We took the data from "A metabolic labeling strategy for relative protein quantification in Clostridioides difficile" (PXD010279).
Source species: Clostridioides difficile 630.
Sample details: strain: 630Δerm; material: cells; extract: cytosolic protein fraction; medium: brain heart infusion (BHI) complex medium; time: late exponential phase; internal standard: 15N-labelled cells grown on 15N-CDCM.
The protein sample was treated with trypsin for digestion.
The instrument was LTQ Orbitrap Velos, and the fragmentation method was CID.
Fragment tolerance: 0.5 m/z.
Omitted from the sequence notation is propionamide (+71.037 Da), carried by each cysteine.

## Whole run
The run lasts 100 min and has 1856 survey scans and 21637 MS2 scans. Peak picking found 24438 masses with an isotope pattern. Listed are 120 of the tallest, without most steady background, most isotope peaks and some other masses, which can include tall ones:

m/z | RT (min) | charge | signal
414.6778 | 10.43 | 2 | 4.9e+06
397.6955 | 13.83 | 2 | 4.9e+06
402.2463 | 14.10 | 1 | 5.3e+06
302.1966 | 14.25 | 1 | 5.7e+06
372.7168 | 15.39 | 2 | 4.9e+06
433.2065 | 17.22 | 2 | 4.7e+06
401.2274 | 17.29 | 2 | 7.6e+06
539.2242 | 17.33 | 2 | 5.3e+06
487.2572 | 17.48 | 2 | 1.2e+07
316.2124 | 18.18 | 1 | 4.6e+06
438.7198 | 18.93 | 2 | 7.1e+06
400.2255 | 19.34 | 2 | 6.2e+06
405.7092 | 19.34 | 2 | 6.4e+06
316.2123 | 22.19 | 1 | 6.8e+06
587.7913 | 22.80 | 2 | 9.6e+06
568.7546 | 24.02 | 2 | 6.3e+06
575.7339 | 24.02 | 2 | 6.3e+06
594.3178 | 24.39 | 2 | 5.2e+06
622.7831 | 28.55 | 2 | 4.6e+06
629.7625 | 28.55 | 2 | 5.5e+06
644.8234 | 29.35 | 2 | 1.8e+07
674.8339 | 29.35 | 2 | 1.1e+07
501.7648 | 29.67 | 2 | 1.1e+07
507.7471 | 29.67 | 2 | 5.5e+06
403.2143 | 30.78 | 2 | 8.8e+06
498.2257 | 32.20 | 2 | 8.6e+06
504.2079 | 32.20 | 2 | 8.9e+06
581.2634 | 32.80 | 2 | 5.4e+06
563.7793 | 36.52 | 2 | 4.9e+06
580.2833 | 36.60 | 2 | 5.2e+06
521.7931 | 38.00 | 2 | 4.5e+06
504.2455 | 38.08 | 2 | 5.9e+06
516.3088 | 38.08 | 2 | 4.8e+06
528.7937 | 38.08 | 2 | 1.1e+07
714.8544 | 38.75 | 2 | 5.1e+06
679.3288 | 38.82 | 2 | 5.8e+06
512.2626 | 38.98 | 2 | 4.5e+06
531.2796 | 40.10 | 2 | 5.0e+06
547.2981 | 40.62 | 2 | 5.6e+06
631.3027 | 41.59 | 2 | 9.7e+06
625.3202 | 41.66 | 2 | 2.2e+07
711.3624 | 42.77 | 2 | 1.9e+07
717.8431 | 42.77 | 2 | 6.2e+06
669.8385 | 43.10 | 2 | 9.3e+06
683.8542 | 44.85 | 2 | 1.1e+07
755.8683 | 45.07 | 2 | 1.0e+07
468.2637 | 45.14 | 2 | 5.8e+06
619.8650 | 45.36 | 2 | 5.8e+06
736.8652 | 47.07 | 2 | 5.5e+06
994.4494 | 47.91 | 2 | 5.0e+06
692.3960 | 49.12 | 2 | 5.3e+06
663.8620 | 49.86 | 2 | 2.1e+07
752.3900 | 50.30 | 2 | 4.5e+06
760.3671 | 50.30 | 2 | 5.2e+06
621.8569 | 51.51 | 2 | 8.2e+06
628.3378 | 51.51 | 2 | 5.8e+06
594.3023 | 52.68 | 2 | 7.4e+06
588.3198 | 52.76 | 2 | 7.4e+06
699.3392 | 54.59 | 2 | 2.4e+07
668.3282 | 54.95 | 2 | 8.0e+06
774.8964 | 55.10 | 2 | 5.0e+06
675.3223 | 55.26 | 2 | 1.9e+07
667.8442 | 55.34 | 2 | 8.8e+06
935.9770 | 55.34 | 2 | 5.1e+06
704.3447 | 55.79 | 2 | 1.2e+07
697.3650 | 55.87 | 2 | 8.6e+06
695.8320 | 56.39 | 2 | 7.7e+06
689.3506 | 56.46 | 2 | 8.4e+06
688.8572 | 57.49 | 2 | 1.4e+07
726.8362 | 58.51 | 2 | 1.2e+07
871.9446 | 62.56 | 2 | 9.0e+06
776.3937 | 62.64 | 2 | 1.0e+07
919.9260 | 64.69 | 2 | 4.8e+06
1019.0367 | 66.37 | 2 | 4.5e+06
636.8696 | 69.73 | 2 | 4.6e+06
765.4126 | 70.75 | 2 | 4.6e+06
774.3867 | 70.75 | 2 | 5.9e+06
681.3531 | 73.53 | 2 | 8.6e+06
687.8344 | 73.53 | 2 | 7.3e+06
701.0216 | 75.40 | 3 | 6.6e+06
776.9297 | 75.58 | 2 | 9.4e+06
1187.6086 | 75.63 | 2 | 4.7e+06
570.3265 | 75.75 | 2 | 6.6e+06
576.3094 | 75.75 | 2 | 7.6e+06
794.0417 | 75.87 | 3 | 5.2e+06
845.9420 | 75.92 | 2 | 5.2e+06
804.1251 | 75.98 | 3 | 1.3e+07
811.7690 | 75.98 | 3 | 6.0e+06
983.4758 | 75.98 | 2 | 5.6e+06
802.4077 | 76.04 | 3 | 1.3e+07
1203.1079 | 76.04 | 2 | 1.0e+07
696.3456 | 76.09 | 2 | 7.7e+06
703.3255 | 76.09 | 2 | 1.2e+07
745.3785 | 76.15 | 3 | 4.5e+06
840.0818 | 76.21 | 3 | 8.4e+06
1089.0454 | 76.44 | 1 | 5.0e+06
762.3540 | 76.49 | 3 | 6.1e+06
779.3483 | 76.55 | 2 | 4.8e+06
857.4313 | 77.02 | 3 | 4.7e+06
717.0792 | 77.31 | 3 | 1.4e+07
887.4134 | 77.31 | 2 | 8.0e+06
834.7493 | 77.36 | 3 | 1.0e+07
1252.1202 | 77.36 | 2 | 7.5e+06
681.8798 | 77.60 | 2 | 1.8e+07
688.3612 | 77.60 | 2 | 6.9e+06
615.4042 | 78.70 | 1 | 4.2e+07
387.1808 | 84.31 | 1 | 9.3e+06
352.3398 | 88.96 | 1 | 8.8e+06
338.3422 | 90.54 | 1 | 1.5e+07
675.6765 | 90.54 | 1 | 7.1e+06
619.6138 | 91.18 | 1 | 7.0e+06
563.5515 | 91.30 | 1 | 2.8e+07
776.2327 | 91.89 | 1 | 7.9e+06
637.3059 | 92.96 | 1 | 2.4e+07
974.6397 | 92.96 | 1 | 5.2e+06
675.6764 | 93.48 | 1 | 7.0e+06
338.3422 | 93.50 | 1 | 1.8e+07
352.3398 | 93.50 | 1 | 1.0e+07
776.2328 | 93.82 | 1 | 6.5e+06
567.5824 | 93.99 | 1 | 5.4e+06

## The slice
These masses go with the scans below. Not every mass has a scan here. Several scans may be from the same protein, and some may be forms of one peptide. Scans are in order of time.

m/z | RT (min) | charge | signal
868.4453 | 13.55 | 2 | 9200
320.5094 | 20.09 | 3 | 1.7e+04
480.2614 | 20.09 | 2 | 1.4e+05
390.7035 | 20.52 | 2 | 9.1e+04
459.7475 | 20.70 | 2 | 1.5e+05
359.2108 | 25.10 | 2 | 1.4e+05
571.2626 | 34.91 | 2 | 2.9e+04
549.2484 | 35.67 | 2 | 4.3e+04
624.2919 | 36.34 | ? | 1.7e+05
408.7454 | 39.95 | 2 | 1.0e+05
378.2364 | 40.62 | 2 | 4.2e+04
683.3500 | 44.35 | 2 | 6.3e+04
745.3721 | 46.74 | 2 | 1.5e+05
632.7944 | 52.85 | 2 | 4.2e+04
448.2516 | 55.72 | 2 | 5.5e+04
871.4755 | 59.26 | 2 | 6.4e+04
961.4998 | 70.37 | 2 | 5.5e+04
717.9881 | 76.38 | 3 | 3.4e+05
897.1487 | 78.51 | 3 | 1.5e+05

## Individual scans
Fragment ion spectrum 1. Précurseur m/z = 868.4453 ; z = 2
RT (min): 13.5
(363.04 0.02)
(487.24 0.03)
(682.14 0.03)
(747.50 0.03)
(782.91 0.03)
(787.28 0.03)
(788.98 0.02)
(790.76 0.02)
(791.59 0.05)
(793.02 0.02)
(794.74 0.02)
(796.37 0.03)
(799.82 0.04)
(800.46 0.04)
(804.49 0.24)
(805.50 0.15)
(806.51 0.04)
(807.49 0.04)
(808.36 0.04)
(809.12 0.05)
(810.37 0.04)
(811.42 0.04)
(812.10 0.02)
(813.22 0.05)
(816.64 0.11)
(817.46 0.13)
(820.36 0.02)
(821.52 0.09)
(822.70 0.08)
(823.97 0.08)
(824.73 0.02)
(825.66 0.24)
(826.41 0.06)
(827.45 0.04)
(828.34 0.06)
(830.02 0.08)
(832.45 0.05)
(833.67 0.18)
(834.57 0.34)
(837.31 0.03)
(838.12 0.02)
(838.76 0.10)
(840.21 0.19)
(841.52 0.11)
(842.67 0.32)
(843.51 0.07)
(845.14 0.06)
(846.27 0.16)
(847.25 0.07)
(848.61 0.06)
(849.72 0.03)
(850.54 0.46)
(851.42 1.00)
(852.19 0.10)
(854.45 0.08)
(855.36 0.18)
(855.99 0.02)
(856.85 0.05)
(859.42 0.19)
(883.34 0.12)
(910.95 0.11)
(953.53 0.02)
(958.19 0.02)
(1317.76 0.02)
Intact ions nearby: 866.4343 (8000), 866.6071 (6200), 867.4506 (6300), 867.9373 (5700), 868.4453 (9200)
Peak assignments: -
Match: no confident match

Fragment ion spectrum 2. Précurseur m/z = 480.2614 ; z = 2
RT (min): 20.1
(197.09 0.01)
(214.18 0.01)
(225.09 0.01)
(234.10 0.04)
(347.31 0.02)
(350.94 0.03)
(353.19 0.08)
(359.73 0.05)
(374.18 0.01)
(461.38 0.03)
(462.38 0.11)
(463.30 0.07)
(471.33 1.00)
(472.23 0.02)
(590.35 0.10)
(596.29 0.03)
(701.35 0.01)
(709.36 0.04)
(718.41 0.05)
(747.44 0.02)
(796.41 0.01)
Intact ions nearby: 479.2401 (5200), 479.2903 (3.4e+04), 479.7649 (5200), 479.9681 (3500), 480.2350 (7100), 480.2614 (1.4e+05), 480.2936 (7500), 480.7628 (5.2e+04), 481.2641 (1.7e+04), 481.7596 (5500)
Peak assignments:
234.10 → y2
347.31 → y3
462.38 → y4
590.35 → y5
718.41 → y6
359.73 → y6^2
350.94 → y6-H2O^2
353.19 → b3-NH3
596.29 → b5-NH3
709.36 → b6-NH3
471.33 → precursor-H2O^2
Match: QIQQDISK, probability 99%
Source protein: ABC-type transport system, oligopeptide-family solute-binding protein (appA, Q183A6)

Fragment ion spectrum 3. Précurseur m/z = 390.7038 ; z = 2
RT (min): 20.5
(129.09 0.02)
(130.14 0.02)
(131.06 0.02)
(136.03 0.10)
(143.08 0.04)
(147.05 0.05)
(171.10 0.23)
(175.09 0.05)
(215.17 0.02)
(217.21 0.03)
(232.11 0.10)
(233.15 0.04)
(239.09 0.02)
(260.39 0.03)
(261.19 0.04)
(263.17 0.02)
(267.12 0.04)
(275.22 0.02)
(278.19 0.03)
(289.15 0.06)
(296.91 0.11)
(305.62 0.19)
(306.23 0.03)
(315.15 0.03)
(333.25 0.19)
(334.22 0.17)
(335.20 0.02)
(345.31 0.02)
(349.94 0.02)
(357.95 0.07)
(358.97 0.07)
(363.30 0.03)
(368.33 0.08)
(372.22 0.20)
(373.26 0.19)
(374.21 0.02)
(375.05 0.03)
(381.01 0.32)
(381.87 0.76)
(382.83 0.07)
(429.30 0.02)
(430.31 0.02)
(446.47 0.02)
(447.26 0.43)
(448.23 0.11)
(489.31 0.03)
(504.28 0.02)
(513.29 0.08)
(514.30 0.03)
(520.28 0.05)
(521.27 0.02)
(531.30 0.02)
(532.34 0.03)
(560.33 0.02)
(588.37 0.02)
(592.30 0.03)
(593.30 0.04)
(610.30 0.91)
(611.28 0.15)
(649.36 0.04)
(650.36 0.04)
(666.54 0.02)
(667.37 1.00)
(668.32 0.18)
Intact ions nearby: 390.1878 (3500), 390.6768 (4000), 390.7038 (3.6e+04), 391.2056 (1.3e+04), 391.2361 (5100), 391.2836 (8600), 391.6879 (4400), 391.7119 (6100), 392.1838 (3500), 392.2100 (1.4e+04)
Peak assignments:
175.09 → y1
232.11 → y2
333.25 → y3
447.26 → y4
610.30 → y5
305.62 → y5^2
667.37 → y6
171.10 → b2
334.22 → b3
315.15 → y3-H2O
429.30 → y4-H2O
592.30 → y5-H2O
593.30 → y5-NH3
649.36 → y6-H2O
531.30 → b5-H2O
532.34 → b5-NH3
588.37 → b6-H2O
143.08 → a2
306.23 → a3
381.87 → precursor-H2O^2
136.03 → imm(Y)
611.28 → y5 isotope
668.32 → y6 isotope
Match: IGYNTGR, probability 99%
Source protein: ABC-type transport system, oligopeptide-family solute-binding protein (appA, Q183A6)

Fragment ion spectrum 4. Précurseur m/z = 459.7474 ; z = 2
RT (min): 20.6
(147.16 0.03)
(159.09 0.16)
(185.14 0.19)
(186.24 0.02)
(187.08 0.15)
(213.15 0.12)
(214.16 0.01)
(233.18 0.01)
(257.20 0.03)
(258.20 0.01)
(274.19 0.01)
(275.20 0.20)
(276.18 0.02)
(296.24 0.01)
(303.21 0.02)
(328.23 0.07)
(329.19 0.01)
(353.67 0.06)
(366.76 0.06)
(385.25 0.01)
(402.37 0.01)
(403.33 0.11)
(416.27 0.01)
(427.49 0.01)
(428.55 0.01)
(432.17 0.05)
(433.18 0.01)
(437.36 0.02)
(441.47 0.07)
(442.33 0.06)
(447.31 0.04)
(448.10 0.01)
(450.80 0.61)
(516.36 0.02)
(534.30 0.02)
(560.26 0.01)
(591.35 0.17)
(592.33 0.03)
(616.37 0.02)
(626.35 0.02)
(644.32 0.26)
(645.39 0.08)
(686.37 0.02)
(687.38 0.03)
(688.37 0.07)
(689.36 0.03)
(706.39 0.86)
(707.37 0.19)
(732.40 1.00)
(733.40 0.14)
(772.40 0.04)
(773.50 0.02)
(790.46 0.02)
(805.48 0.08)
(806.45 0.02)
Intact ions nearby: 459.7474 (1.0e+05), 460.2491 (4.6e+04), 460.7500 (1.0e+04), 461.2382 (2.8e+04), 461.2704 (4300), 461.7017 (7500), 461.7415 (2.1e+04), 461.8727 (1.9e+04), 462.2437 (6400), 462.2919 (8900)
Peak assignments:
147.16 → y1
275.20 → y2
403.33 → y3
732.40 → y6
366.76 → y6^2
187.08 → b2
644.32 → b6
772.40 → b7
257.20 → y2-H2O
626.35 → b6-H2O
159.09 → a2
450.80 → precursor-H2O^2
645.39 → b6 isotope
733.40 → y6 isotope
773.50 → b7 isotope
Match: DAEEAKKK, probability 70%
Source protein: Alpha-1-antiproteinase (SERPINA1, P34955, Bos taurus), a common contaminant, if the peptide is right

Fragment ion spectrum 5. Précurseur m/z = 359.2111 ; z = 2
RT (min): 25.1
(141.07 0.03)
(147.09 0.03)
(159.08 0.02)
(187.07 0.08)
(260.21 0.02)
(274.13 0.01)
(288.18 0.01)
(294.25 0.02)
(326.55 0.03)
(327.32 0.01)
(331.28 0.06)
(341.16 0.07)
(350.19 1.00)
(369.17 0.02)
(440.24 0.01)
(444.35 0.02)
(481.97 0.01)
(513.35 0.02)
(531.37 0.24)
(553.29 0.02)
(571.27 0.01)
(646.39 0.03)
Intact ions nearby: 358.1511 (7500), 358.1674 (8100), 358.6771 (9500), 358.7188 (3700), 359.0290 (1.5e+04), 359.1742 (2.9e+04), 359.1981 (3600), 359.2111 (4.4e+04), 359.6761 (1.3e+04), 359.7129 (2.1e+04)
Peak assignments:
147.09 → y1
260.21 → y2
331.28 → y3
531.37 → y5
646.39 → y6
187.07 → b2
274.13 → b3
369.17 → b4-H2O
440.24 → b5-H2O
553.29 → b6-H2O
159.08 → a2
350.19 → precursor-H2O^2
Match: ADSIALK, probability 99%
Source protein: ABC-type transport system, oligopeptide-family solute-binding protein (appA, Q183A6)

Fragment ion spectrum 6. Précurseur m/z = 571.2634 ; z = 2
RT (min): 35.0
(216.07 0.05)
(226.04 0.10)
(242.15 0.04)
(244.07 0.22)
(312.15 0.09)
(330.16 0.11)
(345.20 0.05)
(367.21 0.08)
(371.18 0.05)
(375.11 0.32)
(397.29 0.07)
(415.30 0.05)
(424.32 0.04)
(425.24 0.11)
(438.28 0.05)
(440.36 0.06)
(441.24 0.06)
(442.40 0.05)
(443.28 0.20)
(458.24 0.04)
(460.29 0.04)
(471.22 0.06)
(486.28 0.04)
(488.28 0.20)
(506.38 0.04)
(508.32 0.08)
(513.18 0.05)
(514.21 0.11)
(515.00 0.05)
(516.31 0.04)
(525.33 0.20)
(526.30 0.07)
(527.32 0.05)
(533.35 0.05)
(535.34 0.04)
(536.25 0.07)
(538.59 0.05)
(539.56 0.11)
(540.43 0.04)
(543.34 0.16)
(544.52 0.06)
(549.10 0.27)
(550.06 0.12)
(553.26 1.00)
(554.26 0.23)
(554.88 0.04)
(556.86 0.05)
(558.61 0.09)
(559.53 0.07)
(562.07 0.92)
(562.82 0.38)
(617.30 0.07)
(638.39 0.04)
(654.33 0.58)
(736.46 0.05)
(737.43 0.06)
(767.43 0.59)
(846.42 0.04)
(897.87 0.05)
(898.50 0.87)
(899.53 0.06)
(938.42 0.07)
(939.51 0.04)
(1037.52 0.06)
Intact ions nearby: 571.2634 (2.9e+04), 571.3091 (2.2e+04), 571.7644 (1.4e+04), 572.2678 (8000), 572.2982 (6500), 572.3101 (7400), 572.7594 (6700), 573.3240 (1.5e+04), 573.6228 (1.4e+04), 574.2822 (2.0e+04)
Peak assignments:
367.21 → y3
438.28 → y4
525.33 → y5
654.33 → y6
767.43 → y7
898.50 → y8
514.21 → y9^2
244.07 → b2
375.11 → b3
488.28 → b4
617.30 → b5
938.42 → b8
508.32 → y5-NH3
226.04 → b2-H2O
471.22 → b4-NH3
216.07 → a2
460.29 → a4
562.07 → precursor-H2O^2
526.30 → y5 isotope
899.53 → y8 isotope
939.51 → b8 isotope
Match: NEMIESAYGK, probability 99%
Source protein: ABC-type transport system, oligopeptide-family solute-binding protein (appA, Q183A6)

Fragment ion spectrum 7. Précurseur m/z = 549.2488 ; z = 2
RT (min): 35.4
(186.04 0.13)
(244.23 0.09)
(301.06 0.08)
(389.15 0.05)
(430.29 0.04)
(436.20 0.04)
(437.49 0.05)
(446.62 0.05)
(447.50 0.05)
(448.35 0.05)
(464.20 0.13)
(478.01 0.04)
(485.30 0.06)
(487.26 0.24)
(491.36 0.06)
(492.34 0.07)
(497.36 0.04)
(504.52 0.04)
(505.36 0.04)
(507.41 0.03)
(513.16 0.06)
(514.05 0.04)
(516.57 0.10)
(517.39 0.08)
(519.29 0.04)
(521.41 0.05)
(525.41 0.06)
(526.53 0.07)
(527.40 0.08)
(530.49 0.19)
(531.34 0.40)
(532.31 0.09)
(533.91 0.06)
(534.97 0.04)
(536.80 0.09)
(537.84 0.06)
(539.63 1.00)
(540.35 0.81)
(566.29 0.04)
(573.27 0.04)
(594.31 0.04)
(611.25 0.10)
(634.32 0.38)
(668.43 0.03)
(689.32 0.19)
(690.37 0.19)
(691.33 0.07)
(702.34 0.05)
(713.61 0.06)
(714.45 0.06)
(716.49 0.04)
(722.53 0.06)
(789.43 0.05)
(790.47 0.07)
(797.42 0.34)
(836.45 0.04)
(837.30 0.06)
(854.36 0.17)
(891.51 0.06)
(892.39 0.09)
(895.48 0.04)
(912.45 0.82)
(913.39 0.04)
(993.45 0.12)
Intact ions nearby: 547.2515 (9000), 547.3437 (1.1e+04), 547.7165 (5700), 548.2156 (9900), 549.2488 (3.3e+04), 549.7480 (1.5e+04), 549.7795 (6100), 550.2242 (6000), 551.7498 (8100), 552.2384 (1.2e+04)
Peak assignments:
244.23 → y2
430.29 → y4
487.26 → y5
634.32 → y6
797.42 → y7
912.45 → y8
186.04 → b2
301.06 → b3
464.20 → b4
611.25 → b5
854.36 → b8
895.48 → y8-NH3
594.31 → b5-NH3
837.30 → b8-NH3
436.20 → a4
540.35 → precursor-H2O^2
913.39 → y8 isotope
Match: NADYFGGEPK, probability 99%
Source protein: ABC-type transport system, oligopeptide-family solute-binding protein (appA, Q183A6)

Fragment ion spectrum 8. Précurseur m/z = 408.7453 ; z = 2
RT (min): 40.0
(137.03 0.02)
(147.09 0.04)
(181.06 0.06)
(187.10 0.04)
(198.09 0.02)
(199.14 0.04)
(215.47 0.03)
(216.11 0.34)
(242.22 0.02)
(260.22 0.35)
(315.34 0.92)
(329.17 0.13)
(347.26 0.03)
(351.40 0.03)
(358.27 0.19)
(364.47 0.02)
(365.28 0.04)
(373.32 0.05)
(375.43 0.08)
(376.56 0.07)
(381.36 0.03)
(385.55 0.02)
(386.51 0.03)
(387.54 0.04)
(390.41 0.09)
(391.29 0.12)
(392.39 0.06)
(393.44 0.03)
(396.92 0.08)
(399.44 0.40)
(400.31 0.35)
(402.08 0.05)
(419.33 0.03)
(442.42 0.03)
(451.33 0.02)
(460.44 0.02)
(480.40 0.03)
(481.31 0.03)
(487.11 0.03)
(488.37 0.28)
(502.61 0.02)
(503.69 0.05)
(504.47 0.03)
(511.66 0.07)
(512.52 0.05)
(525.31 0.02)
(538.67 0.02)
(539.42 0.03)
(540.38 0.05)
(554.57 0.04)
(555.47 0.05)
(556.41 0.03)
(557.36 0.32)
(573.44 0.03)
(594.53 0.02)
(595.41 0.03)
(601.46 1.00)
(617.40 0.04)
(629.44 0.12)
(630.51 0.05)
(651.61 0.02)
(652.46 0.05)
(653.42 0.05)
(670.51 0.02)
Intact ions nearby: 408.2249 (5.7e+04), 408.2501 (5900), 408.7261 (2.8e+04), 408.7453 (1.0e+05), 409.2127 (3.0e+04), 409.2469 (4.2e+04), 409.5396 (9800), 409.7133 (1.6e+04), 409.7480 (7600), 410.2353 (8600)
Peak assignments:
147.09 → y1
260.22 → y2
488.37 → y4
601.46 → y5
216.11 → b2
329.17 → b3
557.36 → b5
670.51 → b6
242.22 → y2-H2O
358.27 → y3-NH3
198.09 → b2-H2O
199.14 → b2-NH3
539.42 → b5-H2O
540.38 → b5-NH3
652.46 → b6-H2O
399.44 → precursor-H2O^2
Match: SQILDIK, probability 99%
Source protein: Chaperone protein ClpB (clpB, Q187Y8)

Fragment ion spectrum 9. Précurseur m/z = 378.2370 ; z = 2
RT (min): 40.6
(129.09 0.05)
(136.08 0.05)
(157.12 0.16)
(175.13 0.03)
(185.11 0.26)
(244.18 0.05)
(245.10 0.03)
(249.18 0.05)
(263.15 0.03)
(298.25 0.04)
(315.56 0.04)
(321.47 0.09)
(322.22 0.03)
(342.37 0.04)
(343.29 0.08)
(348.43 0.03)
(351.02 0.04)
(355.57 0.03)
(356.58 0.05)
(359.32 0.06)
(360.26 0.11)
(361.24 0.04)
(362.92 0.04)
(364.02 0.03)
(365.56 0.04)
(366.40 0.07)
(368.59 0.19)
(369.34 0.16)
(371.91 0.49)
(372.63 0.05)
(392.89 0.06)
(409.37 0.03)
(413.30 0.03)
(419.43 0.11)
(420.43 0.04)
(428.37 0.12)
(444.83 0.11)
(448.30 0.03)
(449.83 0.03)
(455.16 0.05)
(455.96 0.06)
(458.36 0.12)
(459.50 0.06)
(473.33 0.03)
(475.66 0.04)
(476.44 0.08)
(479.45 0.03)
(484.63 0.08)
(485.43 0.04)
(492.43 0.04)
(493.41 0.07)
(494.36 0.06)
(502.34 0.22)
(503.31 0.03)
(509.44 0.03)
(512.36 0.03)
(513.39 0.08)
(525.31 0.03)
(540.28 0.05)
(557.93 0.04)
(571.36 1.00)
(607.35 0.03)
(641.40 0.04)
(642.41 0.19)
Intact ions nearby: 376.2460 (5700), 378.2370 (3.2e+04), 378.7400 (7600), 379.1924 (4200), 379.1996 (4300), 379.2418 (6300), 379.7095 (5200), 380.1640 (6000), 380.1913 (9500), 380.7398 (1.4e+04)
Peak assignments:
244.18 → y2
343.29 → y3
458.36 → y4
571.36 → y5
642.41 → y6
185.11 → b2
298.25 → b3
413.30 → b4
512.36 → b5
129.09 → y1-H2O
157.12 → a2
369.34 → precursor-H2O^2
Match: LALDVPK, probability 99%
Source protein: Formate acetyltransferase (Pyruvate formate-lyase) (pflD, Q18AX8)

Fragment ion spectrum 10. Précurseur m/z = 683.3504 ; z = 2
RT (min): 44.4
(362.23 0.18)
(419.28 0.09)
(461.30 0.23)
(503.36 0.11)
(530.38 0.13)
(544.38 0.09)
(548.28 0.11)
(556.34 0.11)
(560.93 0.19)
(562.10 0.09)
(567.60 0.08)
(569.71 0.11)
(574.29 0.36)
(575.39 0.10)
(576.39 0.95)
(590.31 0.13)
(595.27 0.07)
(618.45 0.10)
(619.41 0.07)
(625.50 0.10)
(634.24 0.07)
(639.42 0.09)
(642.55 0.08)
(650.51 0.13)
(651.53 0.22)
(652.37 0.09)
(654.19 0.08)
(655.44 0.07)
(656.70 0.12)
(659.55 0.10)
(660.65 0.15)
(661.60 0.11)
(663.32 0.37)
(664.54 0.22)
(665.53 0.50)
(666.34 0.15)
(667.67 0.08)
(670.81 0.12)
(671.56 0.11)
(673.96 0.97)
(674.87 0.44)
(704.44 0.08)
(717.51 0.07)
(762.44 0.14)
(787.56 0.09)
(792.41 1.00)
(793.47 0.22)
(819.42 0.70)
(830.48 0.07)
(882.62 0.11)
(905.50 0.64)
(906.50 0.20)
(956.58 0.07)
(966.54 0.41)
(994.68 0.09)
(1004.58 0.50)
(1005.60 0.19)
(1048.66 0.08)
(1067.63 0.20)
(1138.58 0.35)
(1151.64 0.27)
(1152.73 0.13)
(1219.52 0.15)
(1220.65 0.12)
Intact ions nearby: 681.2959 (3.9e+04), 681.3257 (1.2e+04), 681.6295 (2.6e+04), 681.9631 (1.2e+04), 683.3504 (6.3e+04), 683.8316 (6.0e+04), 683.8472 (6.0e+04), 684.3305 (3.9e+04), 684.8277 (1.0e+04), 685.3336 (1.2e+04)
Peak assignments:
503.36 → y4
590.31 → y5
792.41 → y7
905.50 → y8
1004.58 → y9
1151.64 → y10
576.39 → y10^2
362.23 → b3
461.30 → b4
574.29 → b5
1219.52 → b11
556.34 → b5-H2O
673.96 → precursor-H2O^2
575.39 → b5 isotope
793.47 → y7 isotope
906.50 → y8 isotope
1005.60 → y9 isotope
1152.73 → y10 isotope
1220.65 → b11 isotope
Match: TLM[Oxidation]VIDSSDQLK, probability 99%
Source protein: Transcriptional regulator, sigma-54-dependent (prdR, Q17ZY8)

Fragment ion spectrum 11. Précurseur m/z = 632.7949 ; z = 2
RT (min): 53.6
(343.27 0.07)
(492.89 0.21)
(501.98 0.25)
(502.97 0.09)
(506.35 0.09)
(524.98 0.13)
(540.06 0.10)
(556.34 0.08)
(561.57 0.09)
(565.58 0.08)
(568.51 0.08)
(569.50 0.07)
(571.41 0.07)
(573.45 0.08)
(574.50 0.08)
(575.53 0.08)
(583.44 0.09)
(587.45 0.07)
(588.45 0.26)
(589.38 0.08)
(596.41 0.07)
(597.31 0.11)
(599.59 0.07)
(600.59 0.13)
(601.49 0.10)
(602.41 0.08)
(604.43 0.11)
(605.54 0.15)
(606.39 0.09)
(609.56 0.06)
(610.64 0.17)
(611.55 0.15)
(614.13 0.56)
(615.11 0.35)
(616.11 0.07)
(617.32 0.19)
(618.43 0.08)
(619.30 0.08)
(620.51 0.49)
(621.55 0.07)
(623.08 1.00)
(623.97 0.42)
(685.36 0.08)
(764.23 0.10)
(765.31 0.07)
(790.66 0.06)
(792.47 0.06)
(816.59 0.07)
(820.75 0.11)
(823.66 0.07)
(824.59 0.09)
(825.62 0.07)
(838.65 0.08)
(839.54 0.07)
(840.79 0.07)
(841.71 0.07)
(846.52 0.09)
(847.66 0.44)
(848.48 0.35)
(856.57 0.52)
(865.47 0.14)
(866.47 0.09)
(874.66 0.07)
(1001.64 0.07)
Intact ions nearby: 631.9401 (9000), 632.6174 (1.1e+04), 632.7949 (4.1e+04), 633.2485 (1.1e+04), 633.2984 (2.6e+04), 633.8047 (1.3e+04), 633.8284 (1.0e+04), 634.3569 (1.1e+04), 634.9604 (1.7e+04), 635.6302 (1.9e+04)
Peak assignments: -
Match: no peptide assigned

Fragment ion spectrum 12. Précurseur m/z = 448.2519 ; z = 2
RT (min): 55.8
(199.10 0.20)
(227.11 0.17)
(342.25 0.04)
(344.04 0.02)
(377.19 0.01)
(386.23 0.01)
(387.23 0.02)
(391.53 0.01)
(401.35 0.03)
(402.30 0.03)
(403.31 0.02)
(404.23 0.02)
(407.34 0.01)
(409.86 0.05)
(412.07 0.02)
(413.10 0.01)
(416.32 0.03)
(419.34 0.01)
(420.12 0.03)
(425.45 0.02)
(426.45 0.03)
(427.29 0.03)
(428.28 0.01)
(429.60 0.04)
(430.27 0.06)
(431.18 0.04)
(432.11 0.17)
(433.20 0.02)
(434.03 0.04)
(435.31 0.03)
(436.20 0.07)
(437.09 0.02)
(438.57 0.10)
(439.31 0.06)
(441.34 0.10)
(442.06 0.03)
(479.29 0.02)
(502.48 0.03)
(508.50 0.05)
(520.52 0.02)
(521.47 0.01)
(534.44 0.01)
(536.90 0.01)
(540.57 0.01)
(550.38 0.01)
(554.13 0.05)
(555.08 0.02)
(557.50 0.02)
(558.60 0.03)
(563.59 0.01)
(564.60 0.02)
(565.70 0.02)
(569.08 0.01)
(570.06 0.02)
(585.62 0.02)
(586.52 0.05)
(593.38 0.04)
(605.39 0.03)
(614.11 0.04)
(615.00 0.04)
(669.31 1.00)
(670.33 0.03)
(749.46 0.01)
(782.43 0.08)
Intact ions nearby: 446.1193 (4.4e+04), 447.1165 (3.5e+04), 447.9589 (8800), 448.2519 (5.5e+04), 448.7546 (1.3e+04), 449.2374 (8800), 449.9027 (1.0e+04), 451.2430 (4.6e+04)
Peak assignments:
441.34 → y3
669.31 → y5
782.43 → y6
227.11 → b2
342.25 → b3
199.10 → a2
670.33 → y5 isotope
Match: IIDIFM[Oxidation]K, probability 75%
Source protein: Chaperone protein ClpB (clpB, Q187Y8), if the peptide is right

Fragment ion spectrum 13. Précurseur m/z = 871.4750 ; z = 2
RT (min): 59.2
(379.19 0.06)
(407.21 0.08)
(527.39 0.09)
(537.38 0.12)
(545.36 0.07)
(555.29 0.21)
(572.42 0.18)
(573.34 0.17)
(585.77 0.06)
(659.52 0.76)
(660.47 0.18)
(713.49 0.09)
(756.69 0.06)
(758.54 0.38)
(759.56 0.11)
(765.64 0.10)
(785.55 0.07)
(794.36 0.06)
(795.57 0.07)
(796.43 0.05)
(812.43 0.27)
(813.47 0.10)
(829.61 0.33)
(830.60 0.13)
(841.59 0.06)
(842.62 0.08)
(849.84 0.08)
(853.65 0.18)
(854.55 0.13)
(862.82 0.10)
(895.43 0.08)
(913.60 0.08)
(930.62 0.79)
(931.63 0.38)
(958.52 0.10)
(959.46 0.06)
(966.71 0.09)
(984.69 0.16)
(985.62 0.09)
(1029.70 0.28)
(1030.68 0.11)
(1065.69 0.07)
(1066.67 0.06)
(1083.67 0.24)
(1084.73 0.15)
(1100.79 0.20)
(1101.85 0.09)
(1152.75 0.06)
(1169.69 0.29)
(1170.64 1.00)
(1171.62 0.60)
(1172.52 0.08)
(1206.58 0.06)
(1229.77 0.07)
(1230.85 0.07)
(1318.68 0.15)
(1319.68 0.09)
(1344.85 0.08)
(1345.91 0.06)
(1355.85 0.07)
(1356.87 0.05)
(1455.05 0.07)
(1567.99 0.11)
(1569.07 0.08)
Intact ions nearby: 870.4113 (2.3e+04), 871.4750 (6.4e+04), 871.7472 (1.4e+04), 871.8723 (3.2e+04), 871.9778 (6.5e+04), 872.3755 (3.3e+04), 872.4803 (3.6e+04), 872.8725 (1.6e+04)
Peak assignments:
572.42 → y5
659.52 → y6
758.54 → y7
829.61 → y8
930.62 → y9
1029.70 → y10
1100.79 → y11
1229.77 → y12
1344.85 → y13
765.64 → y15^2
713.49 → b7
812.43 → b8
984.69 → b10
1083.67 → b11
1170.64 → b12
1355.85 → b14
1567.99 → b16
794.36 → b8-H2O
795.57 → b8-NH3
1065.69 → b11-H2O
1152.75 → b12-H2O
913.60 → b9 or y9-NH3
862.82 → precursor-H2O^2
660.47 → y6 isotope
759.56 → y7 isotope
813.47 → b8 isotope
830.60 → y8 isotope
931.63 → y9 isotope
985.62 → b10 isotope
1030.68 → y10 isotope
1084.73 → b11 isotope
1101.85 → y11 isotope
1171.62 → b12 isotope
1230.85 → y12 isotope
1345.91 → y13 isotope
1356.87 → b14 isotope
1569.07 → b16 isotope
Match: VIGQDEAVTAVSNAVIR, probability 99%
Source protein: Chaperone protein ClpB (clpB, Q187Y8)

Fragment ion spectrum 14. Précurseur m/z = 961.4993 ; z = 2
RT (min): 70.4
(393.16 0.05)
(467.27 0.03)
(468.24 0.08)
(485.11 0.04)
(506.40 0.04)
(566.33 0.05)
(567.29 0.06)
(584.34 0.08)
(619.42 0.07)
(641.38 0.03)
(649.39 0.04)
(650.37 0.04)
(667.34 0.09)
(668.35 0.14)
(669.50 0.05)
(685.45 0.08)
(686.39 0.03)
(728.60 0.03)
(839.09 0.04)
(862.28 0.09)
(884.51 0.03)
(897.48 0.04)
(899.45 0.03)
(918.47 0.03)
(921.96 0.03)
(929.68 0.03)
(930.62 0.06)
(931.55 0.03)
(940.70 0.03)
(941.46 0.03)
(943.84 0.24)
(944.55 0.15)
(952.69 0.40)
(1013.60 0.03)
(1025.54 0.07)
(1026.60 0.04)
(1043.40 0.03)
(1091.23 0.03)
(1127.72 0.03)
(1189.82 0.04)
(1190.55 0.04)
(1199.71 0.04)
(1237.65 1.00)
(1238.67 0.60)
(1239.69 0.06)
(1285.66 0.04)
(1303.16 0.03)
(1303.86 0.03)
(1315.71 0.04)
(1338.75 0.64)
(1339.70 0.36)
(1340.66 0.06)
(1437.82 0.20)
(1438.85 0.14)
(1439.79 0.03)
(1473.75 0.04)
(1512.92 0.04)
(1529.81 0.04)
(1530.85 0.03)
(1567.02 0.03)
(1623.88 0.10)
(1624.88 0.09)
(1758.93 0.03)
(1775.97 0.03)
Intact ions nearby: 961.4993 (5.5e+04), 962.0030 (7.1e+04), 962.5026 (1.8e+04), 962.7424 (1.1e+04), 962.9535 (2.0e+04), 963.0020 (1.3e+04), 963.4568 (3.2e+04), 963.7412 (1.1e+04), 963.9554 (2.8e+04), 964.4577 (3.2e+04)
Peak assignments:
393.16 → y3
506.40 → y4
619.42 → y5
1025.54 → y8
1237.65 → y10
1338.75 → y11
1437.82 → y12
1623.88 → y14
862.28 → y15^2
584.34 → b6
685.45 → b7
897.48 → b9
1529.81 → b14
467.27 → b5-H2O
468.24 → b5-NH3
566.33 → b6-H2O
567.29 → b6-NH3
667.34 → b7-H2O
668.35 → b7-NH3
1285.66 → b12-H2O
1758.93 → b16-NH3
952.69 → precursor-H2O^2
669.50 → b7-NH3 isotope
686.39 → b7 isotope
1026.60 → y8 isotope
1238.67 → y10 isotope
1339.70 → y11 isotope
1438.85 → y12 isotope
1530.85 → b14 isotope
1624.88 → y14 isotope
Match: QAVGEVTPDYQDILFVK, probability 99%
Source protein: Formate acetyltransferase (Pyruvate formate-lyase) (pflD, Q18AX8)

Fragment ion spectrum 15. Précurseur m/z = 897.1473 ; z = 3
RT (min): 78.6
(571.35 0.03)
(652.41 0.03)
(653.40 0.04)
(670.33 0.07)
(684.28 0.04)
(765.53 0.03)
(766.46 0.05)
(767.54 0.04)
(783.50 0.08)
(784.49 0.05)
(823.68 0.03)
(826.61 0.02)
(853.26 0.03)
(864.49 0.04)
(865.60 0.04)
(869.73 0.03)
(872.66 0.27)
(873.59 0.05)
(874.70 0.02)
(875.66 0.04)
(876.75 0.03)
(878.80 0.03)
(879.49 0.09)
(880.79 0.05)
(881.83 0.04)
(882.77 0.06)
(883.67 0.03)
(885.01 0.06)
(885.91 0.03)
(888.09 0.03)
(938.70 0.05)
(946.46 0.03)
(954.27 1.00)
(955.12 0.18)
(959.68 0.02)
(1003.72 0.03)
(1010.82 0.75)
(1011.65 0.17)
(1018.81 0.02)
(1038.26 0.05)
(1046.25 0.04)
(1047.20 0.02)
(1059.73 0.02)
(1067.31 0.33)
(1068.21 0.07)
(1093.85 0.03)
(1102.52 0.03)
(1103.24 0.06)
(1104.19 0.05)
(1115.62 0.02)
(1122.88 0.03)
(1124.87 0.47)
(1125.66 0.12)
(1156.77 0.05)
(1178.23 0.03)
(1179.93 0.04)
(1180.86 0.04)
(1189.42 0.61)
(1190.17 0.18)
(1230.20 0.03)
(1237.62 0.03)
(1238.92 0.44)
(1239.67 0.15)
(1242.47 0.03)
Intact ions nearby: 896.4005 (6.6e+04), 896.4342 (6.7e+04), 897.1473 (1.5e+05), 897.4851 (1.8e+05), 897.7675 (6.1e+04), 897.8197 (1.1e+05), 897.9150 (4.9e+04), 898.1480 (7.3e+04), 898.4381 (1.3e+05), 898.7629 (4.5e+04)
Peak assignments:
1059.73 → y9
872.66 → y15^2
954.27 → y16^2
1010.82 → y17^2
1067.31 → y18^2
1124.87 → y19^2
1189.42 → y20^2
1238.92 → y21^2
670.33 → b6
783.50 → b7
946.46 → b8
1156.77 → b10
784.49 → b7 isotope
Match: VNVEDLIYPLFVVEGENIKEEIK, probability 99%
Source protein: Delta-aminolevulinic acid dehydratase (hemB, Q180R7)

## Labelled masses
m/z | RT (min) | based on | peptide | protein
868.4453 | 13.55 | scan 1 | unknown | -
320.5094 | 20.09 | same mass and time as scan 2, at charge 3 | QIQQDISK | appA
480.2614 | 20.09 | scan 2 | QIQQDISK | appA
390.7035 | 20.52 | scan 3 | IGYNTGR | appA
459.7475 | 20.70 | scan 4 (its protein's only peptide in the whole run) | DAEEAKKK (uncertain) | SERPINA1 of Bos taurus, a contaminant, if the peptide is right (rests on one peptide)
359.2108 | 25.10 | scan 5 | ADSIALK | appA
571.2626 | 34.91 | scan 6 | NEMIESAYGK | appA
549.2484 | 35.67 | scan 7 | NADYFGGEPK | appA
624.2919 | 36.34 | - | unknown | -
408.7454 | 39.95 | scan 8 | SQILDIK | clpB
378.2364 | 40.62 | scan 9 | LALDVPK | pflD
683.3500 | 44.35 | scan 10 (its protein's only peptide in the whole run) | TLM[Oxidation]VIDSSDQLK | prdR (rests on one peptide)
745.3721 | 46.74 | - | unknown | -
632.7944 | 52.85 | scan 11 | unknown | -
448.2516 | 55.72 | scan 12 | IIDIFM[Oxidation]K (uncertain) | clpB, if the peptide is right
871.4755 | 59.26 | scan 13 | VIGQDEAVTAVSNAVIR | clpB
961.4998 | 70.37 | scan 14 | QAVGEVTPDYQDILFVK | pflD
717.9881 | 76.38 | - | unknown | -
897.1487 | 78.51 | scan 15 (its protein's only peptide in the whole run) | VNVEDLIYPLFVVEGENIKEEIK | hemB (rests on one peptide)

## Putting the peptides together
- Scans 2, 3, 5, 6 and 7: 5 peptides of ABC-type transport system, oligopeptide-family solute-binding protein (appA, Q183A6). These scans cover residues 216-232, 306-315, 363-369 and 469-476 of its 519 residues.
- Scans 8 and 13: 2 peptides of Chaperone protein ClpB (clpB, Q187Y8). These scans cover residues 472-478 and 577-593 of its 864 residues. Scan 12 may belong here too.
- Scans 9 and 14: 2 peptides of Formate acetyltransferase (Pyruvate formate-lyase) (pflD, Q18AX8). These scans cover residues 156-172 and 597-603 of its 790 residues.